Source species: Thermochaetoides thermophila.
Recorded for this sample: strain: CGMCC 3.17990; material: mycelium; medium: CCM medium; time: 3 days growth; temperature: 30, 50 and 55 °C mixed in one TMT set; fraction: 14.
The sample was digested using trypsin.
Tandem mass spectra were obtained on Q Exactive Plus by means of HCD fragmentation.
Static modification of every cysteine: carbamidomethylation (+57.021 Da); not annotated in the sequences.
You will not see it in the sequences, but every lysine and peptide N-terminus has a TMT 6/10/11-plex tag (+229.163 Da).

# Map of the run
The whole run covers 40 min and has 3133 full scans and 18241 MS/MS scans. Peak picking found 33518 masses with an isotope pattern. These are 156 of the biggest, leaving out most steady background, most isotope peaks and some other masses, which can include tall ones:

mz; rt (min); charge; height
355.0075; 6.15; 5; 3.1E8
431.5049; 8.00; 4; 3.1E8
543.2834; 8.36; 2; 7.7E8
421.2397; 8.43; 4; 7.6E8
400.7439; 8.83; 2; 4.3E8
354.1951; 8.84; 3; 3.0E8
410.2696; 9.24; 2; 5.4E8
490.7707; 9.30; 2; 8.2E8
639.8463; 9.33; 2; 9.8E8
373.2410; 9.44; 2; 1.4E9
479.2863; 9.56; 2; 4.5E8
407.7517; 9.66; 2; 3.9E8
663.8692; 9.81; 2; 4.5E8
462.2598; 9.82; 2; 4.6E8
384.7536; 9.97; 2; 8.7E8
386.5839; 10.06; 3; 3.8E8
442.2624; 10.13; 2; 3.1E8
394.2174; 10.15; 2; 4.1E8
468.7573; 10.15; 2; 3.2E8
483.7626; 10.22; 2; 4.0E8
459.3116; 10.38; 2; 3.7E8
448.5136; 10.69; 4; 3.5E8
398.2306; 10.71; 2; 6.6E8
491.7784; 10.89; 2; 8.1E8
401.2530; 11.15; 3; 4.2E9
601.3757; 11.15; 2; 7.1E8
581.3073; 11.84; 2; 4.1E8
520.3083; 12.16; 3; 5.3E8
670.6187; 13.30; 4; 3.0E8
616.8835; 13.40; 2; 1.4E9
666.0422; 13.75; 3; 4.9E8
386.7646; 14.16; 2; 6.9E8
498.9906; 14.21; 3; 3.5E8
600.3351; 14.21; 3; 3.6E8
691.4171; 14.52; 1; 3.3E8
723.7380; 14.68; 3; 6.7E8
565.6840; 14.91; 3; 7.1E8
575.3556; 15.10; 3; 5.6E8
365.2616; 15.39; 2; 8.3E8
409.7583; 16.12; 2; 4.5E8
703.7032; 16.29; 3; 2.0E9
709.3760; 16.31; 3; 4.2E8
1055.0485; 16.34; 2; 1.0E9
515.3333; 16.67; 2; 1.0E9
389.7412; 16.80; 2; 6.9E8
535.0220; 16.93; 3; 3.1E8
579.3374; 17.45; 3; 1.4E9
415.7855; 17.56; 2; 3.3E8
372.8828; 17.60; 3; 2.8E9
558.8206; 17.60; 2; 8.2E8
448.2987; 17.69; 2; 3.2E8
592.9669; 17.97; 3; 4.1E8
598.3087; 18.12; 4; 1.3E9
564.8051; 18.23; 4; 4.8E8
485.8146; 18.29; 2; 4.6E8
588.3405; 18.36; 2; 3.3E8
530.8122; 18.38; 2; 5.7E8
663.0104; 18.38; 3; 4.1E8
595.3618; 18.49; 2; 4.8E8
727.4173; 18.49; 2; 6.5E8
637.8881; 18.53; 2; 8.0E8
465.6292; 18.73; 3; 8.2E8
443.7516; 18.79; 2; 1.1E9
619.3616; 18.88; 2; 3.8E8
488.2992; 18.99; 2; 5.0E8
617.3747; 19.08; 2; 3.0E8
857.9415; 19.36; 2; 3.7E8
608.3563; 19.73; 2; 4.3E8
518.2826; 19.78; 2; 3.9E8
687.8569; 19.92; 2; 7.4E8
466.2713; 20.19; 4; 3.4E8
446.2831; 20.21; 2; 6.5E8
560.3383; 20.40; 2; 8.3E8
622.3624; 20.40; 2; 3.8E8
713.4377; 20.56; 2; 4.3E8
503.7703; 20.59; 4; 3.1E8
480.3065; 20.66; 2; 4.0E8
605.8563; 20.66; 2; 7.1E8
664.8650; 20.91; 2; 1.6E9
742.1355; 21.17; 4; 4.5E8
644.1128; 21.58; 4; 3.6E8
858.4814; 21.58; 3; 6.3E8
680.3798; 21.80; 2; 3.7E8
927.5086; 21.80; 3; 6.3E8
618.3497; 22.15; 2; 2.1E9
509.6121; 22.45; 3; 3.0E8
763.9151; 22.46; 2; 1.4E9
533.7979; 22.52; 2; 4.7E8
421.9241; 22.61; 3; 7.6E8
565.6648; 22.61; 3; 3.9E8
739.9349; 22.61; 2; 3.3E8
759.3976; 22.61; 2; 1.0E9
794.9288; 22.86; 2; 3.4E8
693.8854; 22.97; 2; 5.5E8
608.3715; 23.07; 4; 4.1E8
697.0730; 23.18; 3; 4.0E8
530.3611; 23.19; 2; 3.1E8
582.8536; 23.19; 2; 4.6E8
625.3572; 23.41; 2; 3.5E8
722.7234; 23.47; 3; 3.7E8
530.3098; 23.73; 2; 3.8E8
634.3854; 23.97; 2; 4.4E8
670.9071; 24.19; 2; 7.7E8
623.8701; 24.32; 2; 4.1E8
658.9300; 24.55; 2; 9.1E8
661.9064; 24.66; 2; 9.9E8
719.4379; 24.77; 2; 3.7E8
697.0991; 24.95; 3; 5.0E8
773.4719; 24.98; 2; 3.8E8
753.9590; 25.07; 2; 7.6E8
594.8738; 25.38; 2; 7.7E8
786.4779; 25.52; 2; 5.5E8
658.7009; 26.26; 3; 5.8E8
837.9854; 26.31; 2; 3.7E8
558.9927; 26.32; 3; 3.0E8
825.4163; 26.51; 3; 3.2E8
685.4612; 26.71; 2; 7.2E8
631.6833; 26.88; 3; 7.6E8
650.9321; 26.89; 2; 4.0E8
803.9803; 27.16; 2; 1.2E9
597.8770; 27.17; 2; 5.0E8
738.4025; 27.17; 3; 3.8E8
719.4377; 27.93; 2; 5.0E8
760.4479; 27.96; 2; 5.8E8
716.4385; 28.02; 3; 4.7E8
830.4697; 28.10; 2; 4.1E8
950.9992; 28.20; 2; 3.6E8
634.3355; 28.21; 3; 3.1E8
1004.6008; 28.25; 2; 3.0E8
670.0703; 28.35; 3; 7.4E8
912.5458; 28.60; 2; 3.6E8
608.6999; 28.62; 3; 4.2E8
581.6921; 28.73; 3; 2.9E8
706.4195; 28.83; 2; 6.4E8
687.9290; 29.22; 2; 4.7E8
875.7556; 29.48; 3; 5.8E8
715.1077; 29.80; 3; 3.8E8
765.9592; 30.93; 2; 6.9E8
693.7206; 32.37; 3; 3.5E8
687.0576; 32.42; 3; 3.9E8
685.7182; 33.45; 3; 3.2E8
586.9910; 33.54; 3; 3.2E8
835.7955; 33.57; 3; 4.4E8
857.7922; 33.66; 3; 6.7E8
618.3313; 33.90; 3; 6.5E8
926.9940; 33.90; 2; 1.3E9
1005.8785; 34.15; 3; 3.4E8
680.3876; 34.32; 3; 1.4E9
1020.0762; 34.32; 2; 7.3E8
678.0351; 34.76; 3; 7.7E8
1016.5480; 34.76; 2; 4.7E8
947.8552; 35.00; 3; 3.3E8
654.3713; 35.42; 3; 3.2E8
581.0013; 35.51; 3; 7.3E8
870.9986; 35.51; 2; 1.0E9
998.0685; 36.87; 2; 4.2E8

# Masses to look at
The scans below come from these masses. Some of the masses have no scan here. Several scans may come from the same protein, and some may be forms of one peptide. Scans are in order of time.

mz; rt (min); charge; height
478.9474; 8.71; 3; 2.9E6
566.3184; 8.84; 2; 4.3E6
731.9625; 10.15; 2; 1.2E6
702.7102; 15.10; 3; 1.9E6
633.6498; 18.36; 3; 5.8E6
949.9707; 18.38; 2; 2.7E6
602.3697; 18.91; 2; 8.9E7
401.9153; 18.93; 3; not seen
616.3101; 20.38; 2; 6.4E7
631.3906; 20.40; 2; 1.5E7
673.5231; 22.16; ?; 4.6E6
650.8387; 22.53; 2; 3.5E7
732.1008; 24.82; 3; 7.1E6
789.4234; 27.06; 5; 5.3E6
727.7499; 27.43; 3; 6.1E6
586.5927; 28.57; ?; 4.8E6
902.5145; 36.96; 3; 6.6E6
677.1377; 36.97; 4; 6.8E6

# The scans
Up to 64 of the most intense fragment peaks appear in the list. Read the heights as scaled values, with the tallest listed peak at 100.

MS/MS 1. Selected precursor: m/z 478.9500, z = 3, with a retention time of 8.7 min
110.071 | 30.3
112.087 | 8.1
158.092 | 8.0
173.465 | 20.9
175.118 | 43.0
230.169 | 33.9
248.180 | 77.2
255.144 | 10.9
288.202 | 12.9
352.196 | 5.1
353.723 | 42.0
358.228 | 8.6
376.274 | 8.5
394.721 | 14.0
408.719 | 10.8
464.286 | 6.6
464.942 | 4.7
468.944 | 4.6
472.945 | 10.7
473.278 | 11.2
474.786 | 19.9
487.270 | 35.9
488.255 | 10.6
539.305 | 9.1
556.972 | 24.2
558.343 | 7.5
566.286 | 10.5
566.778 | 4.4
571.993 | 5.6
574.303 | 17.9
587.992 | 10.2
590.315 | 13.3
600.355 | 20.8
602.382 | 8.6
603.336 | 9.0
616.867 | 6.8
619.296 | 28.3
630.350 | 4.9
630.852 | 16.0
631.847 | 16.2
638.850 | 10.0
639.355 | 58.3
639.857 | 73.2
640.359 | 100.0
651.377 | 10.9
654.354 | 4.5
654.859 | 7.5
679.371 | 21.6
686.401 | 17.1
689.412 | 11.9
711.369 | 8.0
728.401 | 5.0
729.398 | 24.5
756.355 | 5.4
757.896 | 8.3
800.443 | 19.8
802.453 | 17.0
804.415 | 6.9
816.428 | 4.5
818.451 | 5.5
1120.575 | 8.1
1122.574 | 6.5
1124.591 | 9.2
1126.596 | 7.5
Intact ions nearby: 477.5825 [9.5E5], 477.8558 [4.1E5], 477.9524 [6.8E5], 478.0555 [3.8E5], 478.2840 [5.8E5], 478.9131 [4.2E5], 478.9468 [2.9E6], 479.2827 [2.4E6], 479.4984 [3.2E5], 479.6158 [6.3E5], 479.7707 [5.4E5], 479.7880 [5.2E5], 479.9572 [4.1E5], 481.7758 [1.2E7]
Assignment: QELESSKR
Probability: 0.99
From: Protein MLP1 homolog (MLP1, G0SA56, Chaetomium thermophilum)
Peak assignments: 175.118 is y1 | 353.723 is y4++ | 487.270 is b2 | 230.169 is intact tag | 729.398 is b4 | 600.355 is b3 | 474.786 is y6++ | 689.412 is y4-NH3 | 473.278 is parent-H2O+++ iso1 | 472.945 is parent-H2O+++ | 539.305 is y7++ | 602.382 is y3-NH3 | 358.228 is b1 | 112.087 is Imm-R-NH3 | 158.092 is y1-NH3 | 818.451 is y5-NH3 | 816.428 is b5

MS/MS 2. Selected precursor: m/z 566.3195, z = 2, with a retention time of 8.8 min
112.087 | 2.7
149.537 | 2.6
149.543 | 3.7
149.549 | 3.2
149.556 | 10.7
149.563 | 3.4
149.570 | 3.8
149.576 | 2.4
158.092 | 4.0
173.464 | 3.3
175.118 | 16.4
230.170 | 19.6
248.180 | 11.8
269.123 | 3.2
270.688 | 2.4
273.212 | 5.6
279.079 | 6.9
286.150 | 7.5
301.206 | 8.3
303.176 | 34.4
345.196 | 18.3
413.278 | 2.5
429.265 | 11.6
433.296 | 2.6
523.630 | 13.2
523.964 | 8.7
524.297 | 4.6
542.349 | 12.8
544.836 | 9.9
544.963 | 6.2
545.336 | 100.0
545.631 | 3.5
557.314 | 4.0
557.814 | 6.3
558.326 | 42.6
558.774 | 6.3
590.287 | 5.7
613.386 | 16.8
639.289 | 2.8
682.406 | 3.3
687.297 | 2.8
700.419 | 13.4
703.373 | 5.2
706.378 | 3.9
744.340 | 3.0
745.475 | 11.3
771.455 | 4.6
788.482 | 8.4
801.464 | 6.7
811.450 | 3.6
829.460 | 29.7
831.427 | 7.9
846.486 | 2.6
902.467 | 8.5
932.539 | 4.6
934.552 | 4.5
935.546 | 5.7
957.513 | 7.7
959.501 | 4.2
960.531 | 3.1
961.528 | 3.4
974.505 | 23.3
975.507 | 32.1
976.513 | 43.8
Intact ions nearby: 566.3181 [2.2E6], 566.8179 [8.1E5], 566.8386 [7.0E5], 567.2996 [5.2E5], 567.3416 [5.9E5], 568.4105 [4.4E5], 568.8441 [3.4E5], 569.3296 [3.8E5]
Assignment: AQLASEQR
Probability: 0.99
From: Protein MLP1 homolog (MLP1, G0SA56, Chaetomium thermophilum)
Peak assignments: 303.176 is y2 | 829.460 is b6 | 230.170 is intact tag | 613.386 is b4 | 175.118 is y1 | 700.419 is b5 | 542.349 is b3 | 429.265 is b2 | 301.206 is b1 | 831.427 is y7 | 957.513 is b7 | 286.150 is y2-NH3 | 801.464 is a6 | 590.287 is y5 | 273.212 is a1 | 703.373 is y6 | 158.092 is y1-NH3 | 557.314 is parent-H2O++ | 811.450 is b6-H2O | 682.406 is b5-H2O | 112.087 is Imm-R-NH3

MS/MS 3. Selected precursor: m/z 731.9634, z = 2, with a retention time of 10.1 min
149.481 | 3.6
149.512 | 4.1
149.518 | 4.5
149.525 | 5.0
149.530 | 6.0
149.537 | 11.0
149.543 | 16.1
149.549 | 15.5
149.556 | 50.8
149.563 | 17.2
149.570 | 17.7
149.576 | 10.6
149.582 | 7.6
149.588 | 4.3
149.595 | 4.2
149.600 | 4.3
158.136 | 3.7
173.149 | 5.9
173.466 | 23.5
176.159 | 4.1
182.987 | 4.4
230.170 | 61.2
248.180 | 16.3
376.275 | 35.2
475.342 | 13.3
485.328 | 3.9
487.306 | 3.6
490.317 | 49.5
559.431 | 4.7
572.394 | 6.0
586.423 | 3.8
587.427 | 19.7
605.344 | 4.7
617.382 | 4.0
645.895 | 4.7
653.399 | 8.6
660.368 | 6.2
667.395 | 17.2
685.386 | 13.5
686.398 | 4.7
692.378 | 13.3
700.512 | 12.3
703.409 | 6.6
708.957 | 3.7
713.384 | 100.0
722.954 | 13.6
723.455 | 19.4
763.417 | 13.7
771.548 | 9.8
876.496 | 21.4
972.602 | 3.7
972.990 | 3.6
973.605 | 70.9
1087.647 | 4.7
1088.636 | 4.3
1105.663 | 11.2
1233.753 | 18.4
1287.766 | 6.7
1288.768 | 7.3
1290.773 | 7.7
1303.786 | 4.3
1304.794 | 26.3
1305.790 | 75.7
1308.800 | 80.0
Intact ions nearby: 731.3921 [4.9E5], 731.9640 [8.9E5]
Assignment: KLASDNK
Probability: 0.99
From: H/ACA ribonucleoprotein complex subunit 2 (CTHT_0063460, G0SEE5, Chaetomium thermophilum)
Peak assignments: 973.605 is b5 | 230.170 is intact tag | 490.317 is y2 | 376.275 is y1 | 876.496 is y6 | 587.427 is b1 | 723.455 is parent-NH3++ | 763.417 is y5 | 722.954 is parent-H2O++ | 692.378 is y4 | 700.512 is b2 | 771.548 is b3 | 1087.647 is b6 | 559.431 is a1 | 605.344 is y3 | 487.306 is b5++

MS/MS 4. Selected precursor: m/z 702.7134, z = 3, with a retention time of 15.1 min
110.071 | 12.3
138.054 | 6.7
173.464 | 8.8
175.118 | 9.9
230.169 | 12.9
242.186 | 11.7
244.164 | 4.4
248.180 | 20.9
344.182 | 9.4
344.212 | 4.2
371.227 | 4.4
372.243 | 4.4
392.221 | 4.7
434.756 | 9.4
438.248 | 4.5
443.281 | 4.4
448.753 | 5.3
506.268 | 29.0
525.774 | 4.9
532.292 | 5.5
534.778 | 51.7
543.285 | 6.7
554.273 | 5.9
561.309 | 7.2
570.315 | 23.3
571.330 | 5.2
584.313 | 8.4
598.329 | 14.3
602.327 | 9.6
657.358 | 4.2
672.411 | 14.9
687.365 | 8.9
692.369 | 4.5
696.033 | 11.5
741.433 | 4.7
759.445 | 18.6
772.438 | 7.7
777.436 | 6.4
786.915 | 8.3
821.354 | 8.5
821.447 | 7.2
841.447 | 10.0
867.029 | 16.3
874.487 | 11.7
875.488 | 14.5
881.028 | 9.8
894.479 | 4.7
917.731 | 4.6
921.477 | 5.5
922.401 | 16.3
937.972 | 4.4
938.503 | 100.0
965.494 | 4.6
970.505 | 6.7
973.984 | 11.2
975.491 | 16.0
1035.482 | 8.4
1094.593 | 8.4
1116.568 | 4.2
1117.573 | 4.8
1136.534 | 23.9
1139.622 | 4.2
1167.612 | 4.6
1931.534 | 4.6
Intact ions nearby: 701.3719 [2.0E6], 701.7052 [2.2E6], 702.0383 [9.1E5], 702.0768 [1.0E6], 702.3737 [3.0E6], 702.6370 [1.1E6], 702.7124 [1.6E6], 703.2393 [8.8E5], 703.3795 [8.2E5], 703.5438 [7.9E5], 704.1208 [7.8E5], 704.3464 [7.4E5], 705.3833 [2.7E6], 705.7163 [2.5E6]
Assignment: TLVESHDGVPGSVPQTPR with an M+1 precursor
Probability: 0.99
From: Protein MLP1 homolog (MLP1, G0SA56, Chaetomium thermophilum)
Peak assignments: 938.503 is y9 | 534.778 is b8++ | 506.268 is b7++ | 759.445 is b5 | 672.411 is b4 | 598.329 is y5 | 230.169 is intact tag | 110.071 is Imm-H | 841.447 is y8 | 175.118 is y1 | 584.313 is b9++ | 1094.593 is y11 | 921.477 is y9-NH3 | 448.753 is b6++ | 525.774 is b8-H2O++ | 741.433 is b5-H2O | 1167.612 is b9 | 1139.622 is a9

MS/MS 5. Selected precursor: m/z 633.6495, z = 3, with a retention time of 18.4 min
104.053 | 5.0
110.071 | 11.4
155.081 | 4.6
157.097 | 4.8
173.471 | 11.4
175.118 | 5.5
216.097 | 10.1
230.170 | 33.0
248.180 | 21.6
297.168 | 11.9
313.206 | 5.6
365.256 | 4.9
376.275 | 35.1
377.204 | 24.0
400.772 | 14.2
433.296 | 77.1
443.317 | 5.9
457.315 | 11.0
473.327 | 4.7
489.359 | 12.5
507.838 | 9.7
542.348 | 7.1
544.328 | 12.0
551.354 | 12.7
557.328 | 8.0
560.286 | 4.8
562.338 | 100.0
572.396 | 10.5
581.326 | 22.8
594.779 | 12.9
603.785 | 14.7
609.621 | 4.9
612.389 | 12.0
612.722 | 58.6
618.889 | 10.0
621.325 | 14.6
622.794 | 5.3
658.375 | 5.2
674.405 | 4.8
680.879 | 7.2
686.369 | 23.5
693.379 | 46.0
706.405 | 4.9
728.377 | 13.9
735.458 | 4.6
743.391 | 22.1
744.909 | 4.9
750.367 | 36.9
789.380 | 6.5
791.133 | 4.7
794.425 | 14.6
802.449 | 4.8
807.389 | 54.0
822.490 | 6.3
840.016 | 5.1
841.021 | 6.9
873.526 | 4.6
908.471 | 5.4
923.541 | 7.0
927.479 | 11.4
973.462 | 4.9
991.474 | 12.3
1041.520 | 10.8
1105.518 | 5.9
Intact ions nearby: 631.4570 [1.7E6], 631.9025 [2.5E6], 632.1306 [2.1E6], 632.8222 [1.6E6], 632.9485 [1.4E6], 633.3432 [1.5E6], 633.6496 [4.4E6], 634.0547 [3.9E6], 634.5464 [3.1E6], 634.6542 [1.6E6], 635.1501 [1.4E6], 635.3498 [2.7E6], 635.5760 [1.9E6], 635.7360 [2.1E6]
Assignment: M[Oxidation]PFEGPSNTMEGK
Probability: 0.99
From: Small conjugating protein ligase-like protein (CTHT_0009500, G0S0C2, Chaetomium thermophilum)
Peak assignments: 562.338 is y3 | 433.296 is y2 | 807.389 is b5 | 693.379 is y4 | 750.367 is b4 | 376.275 is y1 | 230.170 is intact tag | 377.204 is b1 | 686.369 is b4-CH4SO | 743.391 is b5-CH4SO | 621.325 is b3 | 794.425 is y5 | 991.474 is b7 | 544.328 is y3-H2O | 927.479 is b7-CH4SO | 1041.520 is b8-CH4SO | 216.097 is internal-NT | 557.328 is b3-CH4SO | 789.380 is b5-H2O | 1105.518 is b8 | 908.471 is y6 | 104.053 is Imm-M | 973.462 is b7-H2O | 155.081 is internal-GP

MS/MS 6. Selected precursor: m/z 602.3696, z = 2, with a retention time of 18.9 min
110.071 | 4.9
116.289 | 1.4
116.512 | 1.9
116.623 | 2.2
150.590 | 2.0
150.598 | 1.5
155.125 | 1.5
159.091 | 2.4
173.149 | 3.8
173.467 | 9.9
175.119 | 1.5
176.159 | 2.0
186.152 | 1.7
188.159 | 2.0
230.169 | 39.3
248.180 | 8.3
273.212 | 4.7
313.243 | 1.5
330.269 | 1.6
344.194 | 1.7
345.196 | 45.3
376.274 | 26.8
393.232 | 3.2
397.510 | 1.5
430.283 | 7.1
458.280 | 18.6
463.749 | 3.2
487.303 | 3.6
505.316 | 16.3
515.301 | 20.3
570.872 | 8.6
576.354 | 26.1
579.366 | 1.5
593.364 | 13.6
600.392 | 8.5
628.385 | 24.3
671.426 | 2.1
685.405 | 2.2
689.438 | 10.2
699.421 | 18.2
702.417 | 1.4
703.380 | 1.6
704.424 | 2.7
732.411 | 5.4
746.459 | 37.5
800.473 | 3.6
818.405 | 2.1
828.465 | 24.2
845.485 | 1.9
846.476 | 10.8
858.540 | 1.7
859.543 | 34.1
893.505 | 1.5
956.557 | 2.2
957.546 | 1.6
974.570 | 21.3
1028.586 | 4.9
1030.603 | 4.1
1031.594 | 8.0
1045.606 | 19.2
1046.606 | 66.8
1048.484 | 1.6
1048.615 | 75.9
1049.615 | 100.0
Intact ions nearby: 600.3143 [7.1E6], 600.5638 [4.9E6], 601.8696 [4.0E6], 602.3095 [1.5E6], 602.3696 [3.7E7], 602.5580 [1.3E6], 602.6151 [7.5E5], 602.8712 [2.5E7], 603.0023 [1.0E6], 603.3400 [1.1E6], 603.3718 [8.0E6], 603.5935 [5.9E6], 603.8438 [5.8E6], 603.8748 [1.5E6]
Assignment: DLGLAEK
Probability: 0.99
From: Peptidase M1 leukotriene A4 hydrolase/aminopeptidase C-terminal domain-containing protein (CTHT_0062520, G0SE57, Chaetomium thermophilum)
Peak assignments: 345.196 is b1 | 230.169 is intact tag | 746.459 is y5 | 859.543 is y6 | 376.274 is y1 | 576.354 is y3 | 628.385 is b4 | 828.465 is b6 | 515.301 is b3 | 458.280 is b2 | 699.421 is b5 | 505.316 is y2 | 593.364 is parent-H2O++ | 689.438 is y4 | 600.392 is a4 | 487.303 is a3 | 800.473 is a6 | 671.426 is y4-H2O

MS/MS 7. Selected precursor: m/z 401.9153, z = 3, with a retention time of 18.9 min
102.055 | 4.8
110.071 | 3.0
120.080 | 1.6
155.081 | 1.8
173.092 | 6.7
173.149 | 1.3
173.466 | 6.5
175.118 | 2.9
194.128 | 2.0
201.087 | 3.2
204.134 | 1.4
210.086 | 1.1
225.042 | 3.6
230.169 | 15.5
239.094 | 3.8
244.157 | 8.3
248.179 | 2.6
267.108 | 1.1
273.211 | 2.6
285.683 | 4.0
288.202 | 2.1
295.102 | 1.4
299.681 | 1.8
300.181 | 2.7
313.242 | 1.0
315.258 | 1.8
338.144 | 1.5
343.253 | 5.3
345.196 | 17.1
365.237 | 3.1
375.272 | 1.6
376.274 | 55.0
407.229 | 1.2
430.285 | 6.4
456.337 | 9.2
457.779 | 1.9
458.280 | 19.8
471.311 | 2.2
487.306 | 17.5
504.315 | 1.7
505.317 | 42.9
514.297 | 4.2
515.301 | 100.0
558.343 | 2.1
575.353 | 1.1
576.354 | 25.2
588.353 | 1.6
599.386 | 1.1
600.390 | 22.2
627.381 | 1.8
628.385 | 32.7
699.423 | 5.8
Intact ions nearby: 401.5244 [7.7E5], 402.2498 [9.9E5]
The same neutral mass as scan 6, at another charge and at about the same time. Shared peaks include scan 6's b1, b2, b3, b4, b5, y1, y2 and y3.
Assignment: DLGLAEK
Probability: 0.98
From: Peptidase M1 leukotriene A4 hydrolase/aminopeptidase C-terminal domain-containing protein (CTHT_0062520, G0SE57, Chaetomium thermophilum)
Peak assignments: 515.301 is b3 | 376.274 is y1 | 505.317 is y2 | 628.385 is b4 | 576.354 is y3 | 600.390 is a4 | 458.280 is b2 | 487.306 is a3 | 345.196 is b1 | 230.169 is intact tag | 244.157 is y2-H2O++ | 173.092 is internal-AE-CO | 430.285 is a2 | 699.423 is b5 | 102.055 is Imm-E | 201.087 is internal-AE | 558.343 is y3-H2O

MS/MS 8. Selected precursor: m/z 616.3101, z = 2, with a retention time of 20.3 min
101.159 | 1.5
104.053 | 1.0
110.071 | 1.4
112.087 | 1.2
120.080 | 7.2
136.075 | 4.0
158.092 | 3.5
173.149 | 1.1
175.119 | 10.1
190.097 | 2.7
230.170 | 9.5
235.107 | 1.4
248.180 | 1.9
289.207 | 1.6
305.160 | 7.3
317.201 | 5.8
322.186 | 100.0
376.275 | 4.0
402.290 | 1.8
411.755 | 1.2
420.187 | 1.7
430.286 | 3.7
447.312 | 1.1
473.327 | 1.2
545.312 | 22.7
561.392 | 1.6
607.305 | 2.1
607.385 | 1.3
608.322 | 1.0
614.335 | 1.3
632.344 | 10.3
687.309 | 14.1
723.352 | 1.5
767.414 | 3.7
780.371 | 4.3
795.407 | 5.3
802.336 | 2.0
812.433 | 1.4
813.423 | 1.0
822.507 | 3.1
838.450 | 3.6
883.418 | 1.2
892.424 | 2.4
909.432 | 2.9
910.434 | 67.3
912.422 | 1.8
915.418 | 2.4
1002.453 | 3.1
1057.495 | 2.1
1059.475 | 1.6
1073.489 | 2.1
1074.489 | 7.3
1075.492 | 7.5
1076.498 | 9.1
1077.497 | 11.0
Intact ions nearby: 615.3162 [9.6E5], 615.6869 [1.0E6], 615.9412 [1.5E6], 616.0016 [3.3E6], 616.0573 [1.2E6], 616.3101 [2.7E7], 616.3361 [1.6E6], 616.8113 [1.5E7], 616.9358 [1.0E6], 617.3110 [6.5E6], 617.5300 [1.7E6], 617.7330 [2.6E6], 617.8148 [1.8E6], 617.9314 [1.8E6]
Assignment: SLDSYDFR
Probability: 0.99
From: Peptidase M1 leukotriene A4 hydrolase/aminopeptidase C-terminal domain-containing protein (CTHT_0062520, G0SE57, Chaetomium thermophilum)
Peak assignments: 322.186 is y2 | 910.434 is b6 | 545.312 is b3 | 687.309 is y5 | 632.344 is b4 | 175.119 is y1 | 230.170 is intact tag | 305.160 is y2-NH3 | 120.080 is Imm-F | 317.201 is b1 | 795.407 is b5 | 136.075 is Imm-Y | 430.286 is b2 | 767.414 is a5 | 158.092 is y1-NH3 | 892.424 is b6-H2O | 915.418 is y7 | 607.305 is parent-H2O++ | 1057.495 is b7 | 802.336 is y6 | 402.290 is a2 | 420.187 is y3-NH3 | 289.207 is a1 | 614.335 is b4-H2O | 112.087 is Imm-R-NH3

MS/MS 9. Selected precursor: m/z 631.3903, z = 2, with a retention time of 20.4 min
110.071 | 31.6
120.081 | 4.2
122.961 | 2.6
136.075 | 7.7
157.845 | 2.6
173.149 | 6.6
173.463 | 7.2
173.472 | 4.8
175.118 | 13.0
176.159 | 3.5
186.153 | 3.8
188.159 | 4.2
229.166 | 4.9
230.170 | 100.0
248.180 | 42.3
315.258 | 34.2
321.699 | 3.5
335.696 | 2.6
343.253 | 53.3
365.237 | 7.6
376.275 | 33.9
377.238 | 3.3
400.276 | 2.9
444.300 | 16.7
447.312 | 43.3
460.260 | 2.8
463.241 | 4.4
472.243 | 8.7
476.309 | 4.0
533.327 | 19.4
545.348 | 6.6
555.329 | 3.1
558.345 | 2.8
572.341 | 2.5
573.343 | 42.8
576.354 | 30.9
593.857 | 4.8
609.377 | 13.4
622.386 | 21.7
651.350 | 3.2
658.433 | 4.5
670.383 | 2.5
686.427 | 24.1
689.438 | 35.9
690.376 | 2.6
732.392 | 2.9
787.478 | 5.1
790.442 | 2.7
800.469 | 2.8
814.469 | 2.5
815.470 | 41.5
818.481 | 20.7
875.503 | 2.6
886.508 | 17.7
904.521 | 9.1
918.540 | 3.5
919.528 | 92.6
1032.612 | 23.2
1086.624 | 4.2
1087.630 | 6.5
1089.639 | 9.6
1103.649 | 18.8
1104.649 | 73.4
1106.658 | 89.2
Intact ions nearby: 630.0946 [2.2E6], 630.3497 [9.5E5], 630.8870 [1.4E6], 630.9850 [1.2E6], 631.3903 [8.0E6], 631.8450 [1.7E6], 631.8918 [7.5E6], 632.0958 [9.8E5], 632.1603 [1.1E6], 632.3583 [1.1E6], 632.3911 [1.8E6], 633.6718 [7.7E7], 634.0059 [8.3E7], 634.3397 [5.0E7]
Assignment: ITELEAK
Probability: 0.99
From: Protein MLP1 homolog (MLP1, G0SA56, Chaetomium thermophilum)
Peak assignments: 230.170 is intact tag | 919.528 is y6 | 343.253 is b1 | 447.312 is y2 | 573.343 is b3 | 815.470 is b5 | 689.438 is y4 | 315.258 is a1 | 376.275 is y1 | 576.354 is y3 | 686.427 is b4 | 622.386 is parent-H2O++ | 818.481 is y5 | 886.508 is b6 | 444.300 is b2 | 545.348 is a3 | 787.478 is a5 | 658.433 is a4 | 555.329 is b3-H2O | 800.469 is y5-H2O | 558.345 is y3-H2O

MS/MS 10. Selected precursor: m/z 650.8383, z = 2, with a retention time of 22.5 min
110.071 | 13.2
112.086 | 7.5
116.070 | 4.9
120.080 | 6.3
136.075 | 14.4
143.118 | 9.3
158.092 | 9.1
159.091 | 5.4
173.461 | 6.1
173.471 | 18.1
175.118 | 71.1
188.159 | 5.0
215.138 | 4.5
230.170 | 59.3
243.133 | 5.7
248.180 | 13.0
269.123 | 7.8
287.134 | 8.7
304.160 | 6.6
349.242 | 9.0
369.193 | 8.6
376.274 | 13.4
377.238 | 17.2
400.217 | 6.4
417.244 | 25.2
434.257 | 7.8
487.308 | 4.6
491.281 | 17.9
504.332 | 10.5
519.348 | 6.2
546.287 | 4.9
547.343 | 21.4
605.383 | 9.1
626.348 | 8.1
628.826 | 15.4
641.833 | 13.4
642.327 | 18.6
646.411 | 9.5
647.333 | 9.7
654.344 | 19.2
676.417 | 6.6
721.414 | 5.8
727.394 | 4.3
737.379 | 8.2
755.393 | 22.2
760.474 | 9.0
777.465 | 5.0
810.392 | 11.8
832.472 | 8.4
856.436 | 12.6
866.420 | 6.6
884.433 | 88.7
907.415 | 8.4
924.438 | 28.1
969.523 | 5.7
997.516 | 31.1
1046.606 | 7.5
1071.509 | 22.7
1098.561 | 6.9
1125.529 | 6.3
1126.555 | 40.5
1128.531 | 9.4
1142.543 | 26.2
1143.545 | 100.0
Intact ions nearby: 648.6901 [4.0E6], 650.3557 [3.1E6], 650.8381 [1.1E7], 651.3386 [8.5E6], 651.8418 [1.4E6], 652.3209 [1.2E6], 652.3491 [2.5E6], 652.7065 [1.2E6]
Assignment: FNYTELER
Probability: 0.99
From: Small conjugating protein ligase-like protein (CTHT_0009500, G0S0C2, Chaetomium thermophilum)
Peak assignments: 884.433 is b5 | 175.118 is y1 | 230.170 is intact tag | 1126.555 is b7 | 997.516 is b6 | 924.438 is y7 | 417.244 is y3 | 755.393 is b4 | 654.344 is b3 | 642.327 is parent-NH3++ | 491.281 is b2 | 377.238 is b1 | 136.075 is Imm-Y | 641.833 is parent-H2O++ | 856.436 is a5 | 810.392 is y6 | 647.333 is y5 | 158.092 is y1-NH3 | 349.242 is a1 | 287.134 is y2-NH3 | 907.415 is y7-NH3 | 737.379 is b4-H2O | 626.348 is a3 | 112.086 is Imm-R-NH3 | 1098.561 is a7 | 304.160 is y2 | 866.420 is b5-H2O | 400.217 is y3-NH3 | 120.080 is Imm-F | 243.133 is internal-EL | 969.523 is a6 | 546.287 is y4 | 215.138 is internal-EL-CO | 727.394 is a4

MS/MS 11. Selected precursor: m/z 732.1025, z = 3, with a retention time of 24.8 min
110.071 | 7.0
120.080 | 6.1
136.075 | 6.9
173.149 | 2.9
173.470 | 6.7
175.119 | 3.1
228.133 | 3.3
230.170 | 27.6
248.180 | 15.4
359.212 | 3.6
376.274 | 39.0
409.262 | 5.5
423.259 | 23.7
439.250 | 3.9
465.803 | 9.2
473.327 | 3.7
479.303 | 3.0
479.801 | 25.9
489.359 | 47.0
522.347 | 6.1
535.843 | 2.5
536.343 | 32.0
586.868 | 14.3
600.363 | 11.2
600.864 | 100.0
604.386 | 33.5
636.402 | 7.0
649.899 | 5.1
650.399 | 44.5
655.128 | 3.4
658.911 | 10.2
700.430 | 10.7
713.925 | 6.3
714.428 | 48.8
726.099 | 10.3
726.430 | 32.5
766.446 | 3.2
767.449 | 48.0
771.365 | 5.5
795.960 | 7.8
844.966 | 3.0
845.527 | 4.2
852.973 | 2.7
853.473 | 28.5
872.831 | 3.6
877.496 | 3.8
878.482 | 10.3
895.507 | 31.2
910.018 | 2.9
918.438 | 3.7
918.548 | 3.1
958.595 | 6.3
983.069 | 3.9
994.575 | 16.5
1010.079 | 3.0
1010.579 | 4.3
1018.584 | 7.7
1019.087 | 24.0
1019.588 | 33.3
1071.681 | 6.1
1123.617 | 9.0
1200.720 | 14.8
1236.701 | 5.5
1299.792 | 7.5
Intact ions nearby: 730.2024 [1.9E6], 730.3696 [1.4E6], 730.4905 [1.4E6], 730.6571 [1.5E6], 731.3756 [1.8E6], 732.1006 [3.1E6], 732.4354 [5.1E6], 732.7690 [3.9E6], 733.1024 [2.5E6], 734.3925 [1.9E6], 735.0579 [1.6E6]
Assignment: EKEILEVQYDIK
Probability: 0.99
From: Protein MLP1 homolog (MLP1, G0SA56, Chaetomium thermophilum)
Peak assignments: 600.864 is b6++ | 714.428 is b8++ | 767.449 is y4 | 489.359 is y2 | 650.399 is b7++ | 376.274 is y1 | 604.386 is y3 | 726.430 is parent-NH3+++ | 536.343 is b5++ | 895.507 is y5 | 853.473 is b10++ | 230.170 is intact tag | 479.801 is b4++ | 423.259 is b3++ | 994.575 is y6 | 1200.720 is b6 | 726.099 is parent-H2O+++ | 878.482 is y5-NH3 | 1123.617 is y7 | 795.960 is b9++ | 1299.792 is b7 | 136.075 is Imm-Y | 958.595 is b4 | 1071.681 is b5 | 1236.701 is y8 | 439.250 is y5-H2O++ | 877.496 is y5-H2O | 359.212 is b1 | 228.133 is internal-VQ | 918.548 is y11++ | 844.966 is b10-NH3++ | 910.018 is b11++

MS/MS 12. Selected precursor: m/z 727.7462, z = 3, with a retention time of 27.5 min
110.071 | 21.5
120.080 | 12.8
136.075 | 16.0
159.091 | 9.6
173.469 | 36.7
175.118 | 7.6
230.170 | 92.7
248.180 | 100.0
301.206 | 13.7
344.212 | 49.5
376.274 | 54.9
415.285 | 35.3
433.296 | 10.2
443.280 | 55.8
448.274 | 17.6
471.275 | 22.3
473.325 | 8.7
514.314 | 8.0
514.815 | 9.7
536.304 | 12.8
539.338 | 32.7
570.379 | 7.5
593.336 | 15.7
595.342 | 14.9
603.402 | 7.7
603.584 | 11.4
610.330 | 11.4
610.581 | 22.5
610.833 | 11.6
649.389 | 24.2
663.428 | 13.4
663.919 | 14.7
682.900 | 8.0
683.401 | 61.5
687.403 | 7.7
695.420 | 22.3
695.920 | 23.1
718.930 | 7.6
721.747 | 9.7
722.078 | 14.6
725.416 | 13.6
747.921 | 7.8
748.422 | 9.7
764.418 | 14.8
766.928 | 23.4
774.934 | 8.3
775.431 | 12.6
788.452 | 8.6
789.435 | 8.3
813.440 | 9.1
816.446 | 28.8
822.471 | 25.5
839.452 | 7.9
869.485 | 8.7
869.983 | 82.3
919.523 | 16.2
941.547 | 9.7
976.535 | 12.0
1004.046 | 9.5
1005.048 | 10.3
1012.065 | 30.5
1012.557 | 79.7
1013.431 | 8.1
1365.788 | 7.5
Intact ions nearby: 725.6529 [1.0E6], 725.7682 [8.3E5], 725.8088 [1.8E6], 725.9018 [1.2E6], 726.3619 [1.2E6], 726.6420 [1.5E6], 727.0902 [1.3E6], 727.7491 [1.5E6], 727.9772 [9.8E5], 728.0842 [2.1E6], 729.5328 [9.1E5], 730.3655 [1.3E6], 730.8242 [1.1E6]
Assignment: NVPFEPFKDLCK
Probability: 0.99
From: Small conjugating protein ligase-like protein (CTHT_0009500, G0S0C2, Chaetomium thermophilum)
Peak assignments: 230.170 is intact tag | 869.983 is y10++ | 683.401 is y7++ | 443.280 is b2 | 376.274 is y1 | 344.212 is b1 | 415.285 is a2 | 816.446 is b5 | 649.389 is y3 | 766.928 is b9++ | 919.523 is y11++ | 764.418 is y4 | 722.078 is parent-NH3+++ | 536.304 is y2 | 120.080 is Imm-F | 748.422 is y8++ iso1 | 721.747 is parent-H2O+++ | 788.452 is a5 | 747.921 is y8++ | 687.403 is b4 | 1365.788 is y7

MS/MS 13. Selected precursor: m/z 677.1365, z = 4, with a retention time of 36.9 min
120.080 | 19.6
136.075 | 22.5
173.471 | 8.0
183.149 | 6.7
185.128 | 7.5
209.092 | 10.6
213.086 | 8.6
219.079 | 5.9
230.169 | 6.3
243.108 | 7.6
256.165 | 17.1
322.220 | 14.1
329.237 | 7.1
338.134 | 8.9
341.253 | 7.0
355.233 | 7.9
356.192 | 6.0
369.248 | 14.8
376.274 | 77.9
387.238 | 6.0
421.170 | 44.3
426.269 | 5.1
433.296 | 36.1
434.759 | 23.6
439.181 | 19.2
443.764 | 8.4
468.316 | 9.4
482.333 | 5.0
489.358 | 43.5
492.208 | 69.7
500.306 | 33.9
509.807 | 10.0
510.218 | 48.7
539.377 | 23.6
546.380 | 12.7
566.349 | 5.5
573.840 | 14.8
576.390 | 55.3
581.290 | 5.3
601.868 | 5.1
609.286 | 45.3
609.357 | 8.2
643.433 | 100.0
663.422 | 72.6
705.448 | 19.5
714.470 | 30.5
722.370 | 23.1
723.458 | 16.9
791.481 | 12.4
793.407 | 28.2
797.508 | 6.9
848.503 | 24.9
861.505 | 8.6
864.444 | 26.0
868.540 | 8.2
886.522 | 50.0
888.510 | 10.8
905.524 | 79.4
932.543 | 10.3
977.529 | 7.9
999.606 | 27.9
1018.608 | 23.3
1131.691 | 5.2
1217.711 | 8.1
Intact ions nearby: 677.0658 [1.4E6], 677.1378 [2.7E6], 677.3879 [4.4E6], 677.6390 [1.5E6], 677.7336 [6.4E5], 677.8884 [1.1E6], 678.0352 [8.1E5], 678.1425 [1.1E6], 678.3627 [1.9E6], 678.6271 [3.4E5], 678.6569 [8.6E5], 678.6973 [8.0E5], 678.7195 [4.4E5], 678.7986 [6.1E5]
Assignment: VPIPSYLFALASGDIAM[Oxidation]APIGK
Probability: 0.99
From: Peptidase M1 leukotriene A4 hydrolase/aminopeptidase C-terminal domain-containing protein (CTHT_0062520, G0SE57, Chaetomium thermophilum)
Peak assignments: 643.433 is y4 | 376.274 is y1 | 886.522 is b6 | 433.296 is y2 | 714.470 is y5 | 999.606 is b7 | 539.377 is b3 | 136.075 is Imm-Y | 120.080 is Imm-F | 705.448 is b5-H2O | 256.165 is internal-ALA | 723.458 is b5 | 322.220 is y4++ | 546.380 is y3 | 932.543 is y7 | 861.505 is y6 | 868.540 is y7-CH4SO | 1217.711 is b9 | 329.237 is b1 | 797.508 is y6-CH4SO | 230.169 is intact tag

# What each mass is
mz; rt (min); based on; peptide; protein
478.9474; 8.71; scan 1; QELESSKR; MLP1
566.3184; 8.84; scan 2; AQLASEQR; MLP1
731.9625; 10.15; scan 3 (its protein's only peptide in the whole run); KLASDNK; H/ACA ribonucleoprotein complex subunit 2 (G0SEE5) (rests on one peptide)
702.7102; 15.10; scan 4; TLVESHDGVPGSVPQTPR with an M+1 precursor; MLP1
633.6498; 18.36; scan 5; M[Oxidation]PFEGPSNTMEGK; Small conjugating protein ligase-like protein (G0S0C2)
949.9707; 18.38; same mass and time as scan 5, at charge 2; M[Oxidation]PFEGPSNTMEGK; Small conjugating protein ligase-like protein (G0S0C2)
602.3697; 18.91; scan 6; DLGLAEK; Peptidase M1 leukotriene A4 hydrolase/aminopeptidase C-terminal domain-containing protein (G0SE57)
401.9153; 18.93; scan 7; DLGLAEK; Peptidase M1 leukotriene A4 hydrolase/aminopeptidase C-terminal domain-containing protein (G0SE57)
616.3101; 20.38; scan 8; SLDSYDFR; Peptidase M1 leukotriene A4 hydrolase/aminopeptidase C-terminal domain-containing protein (G0SE57)
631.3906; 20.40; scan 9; ITELEAK; MLP1
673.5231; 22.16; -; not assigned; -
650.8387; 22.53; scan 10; FNYTELER; Small conjugating protein ligase-like protein (G0S0C2)
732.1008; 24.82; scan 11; EKEILEVQYDIK; MLP1
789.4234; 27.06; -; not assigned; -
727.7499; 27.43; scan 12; NVPFEPFKDLCK; Small conjugating protein ligase-like protein (G0S0C2)
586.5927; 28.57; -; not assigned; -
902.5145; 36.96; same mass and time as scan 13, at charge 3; VPIPSYLFALASGDIAM[Oxidation]APIGK; Peptidase M1 leukotriene A4 hydrolase/aminopeptidase C-terminal domain-containing protein (G0SE57)
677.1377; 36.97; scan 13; VPIPSYLFALASGDIAM[Oxidation]APIGK; Peptidase M1 leukotriene A4 hydrolase/aminopeptidase C-terminal domain-containing protein (G0SE57)

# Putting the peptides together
- Scans 1, 2, 4, 9 and 11: 5 peptides of Protein MLP1 homolog (MLP1, G0SA56, Chaetomium thermophilum). These scans cover residues 286-293, 360-377, 416-423, 1235-1246 and 1326-1332 of its 2085 residues.
- Scans 5, 10 and 12: 3 peptides of Small conjugating protein ligase-like protein (CTHT_0009500, G0S0C2, Chaetomium thermophilum). These scans cover residues 201-212 and 242-262 of its 444 residues.
- Scans 6, 7, 8 and 13: 3 peptides of Peptidase M1 leukotriene A4 hydrolase/aminopeptidase C-terminal domain-containing protein (CTHT_0062520, G0SE57, Chaetomium thermophilum). These scans cover residues 193-214, 417-424 and 604-610 of its 612 residues.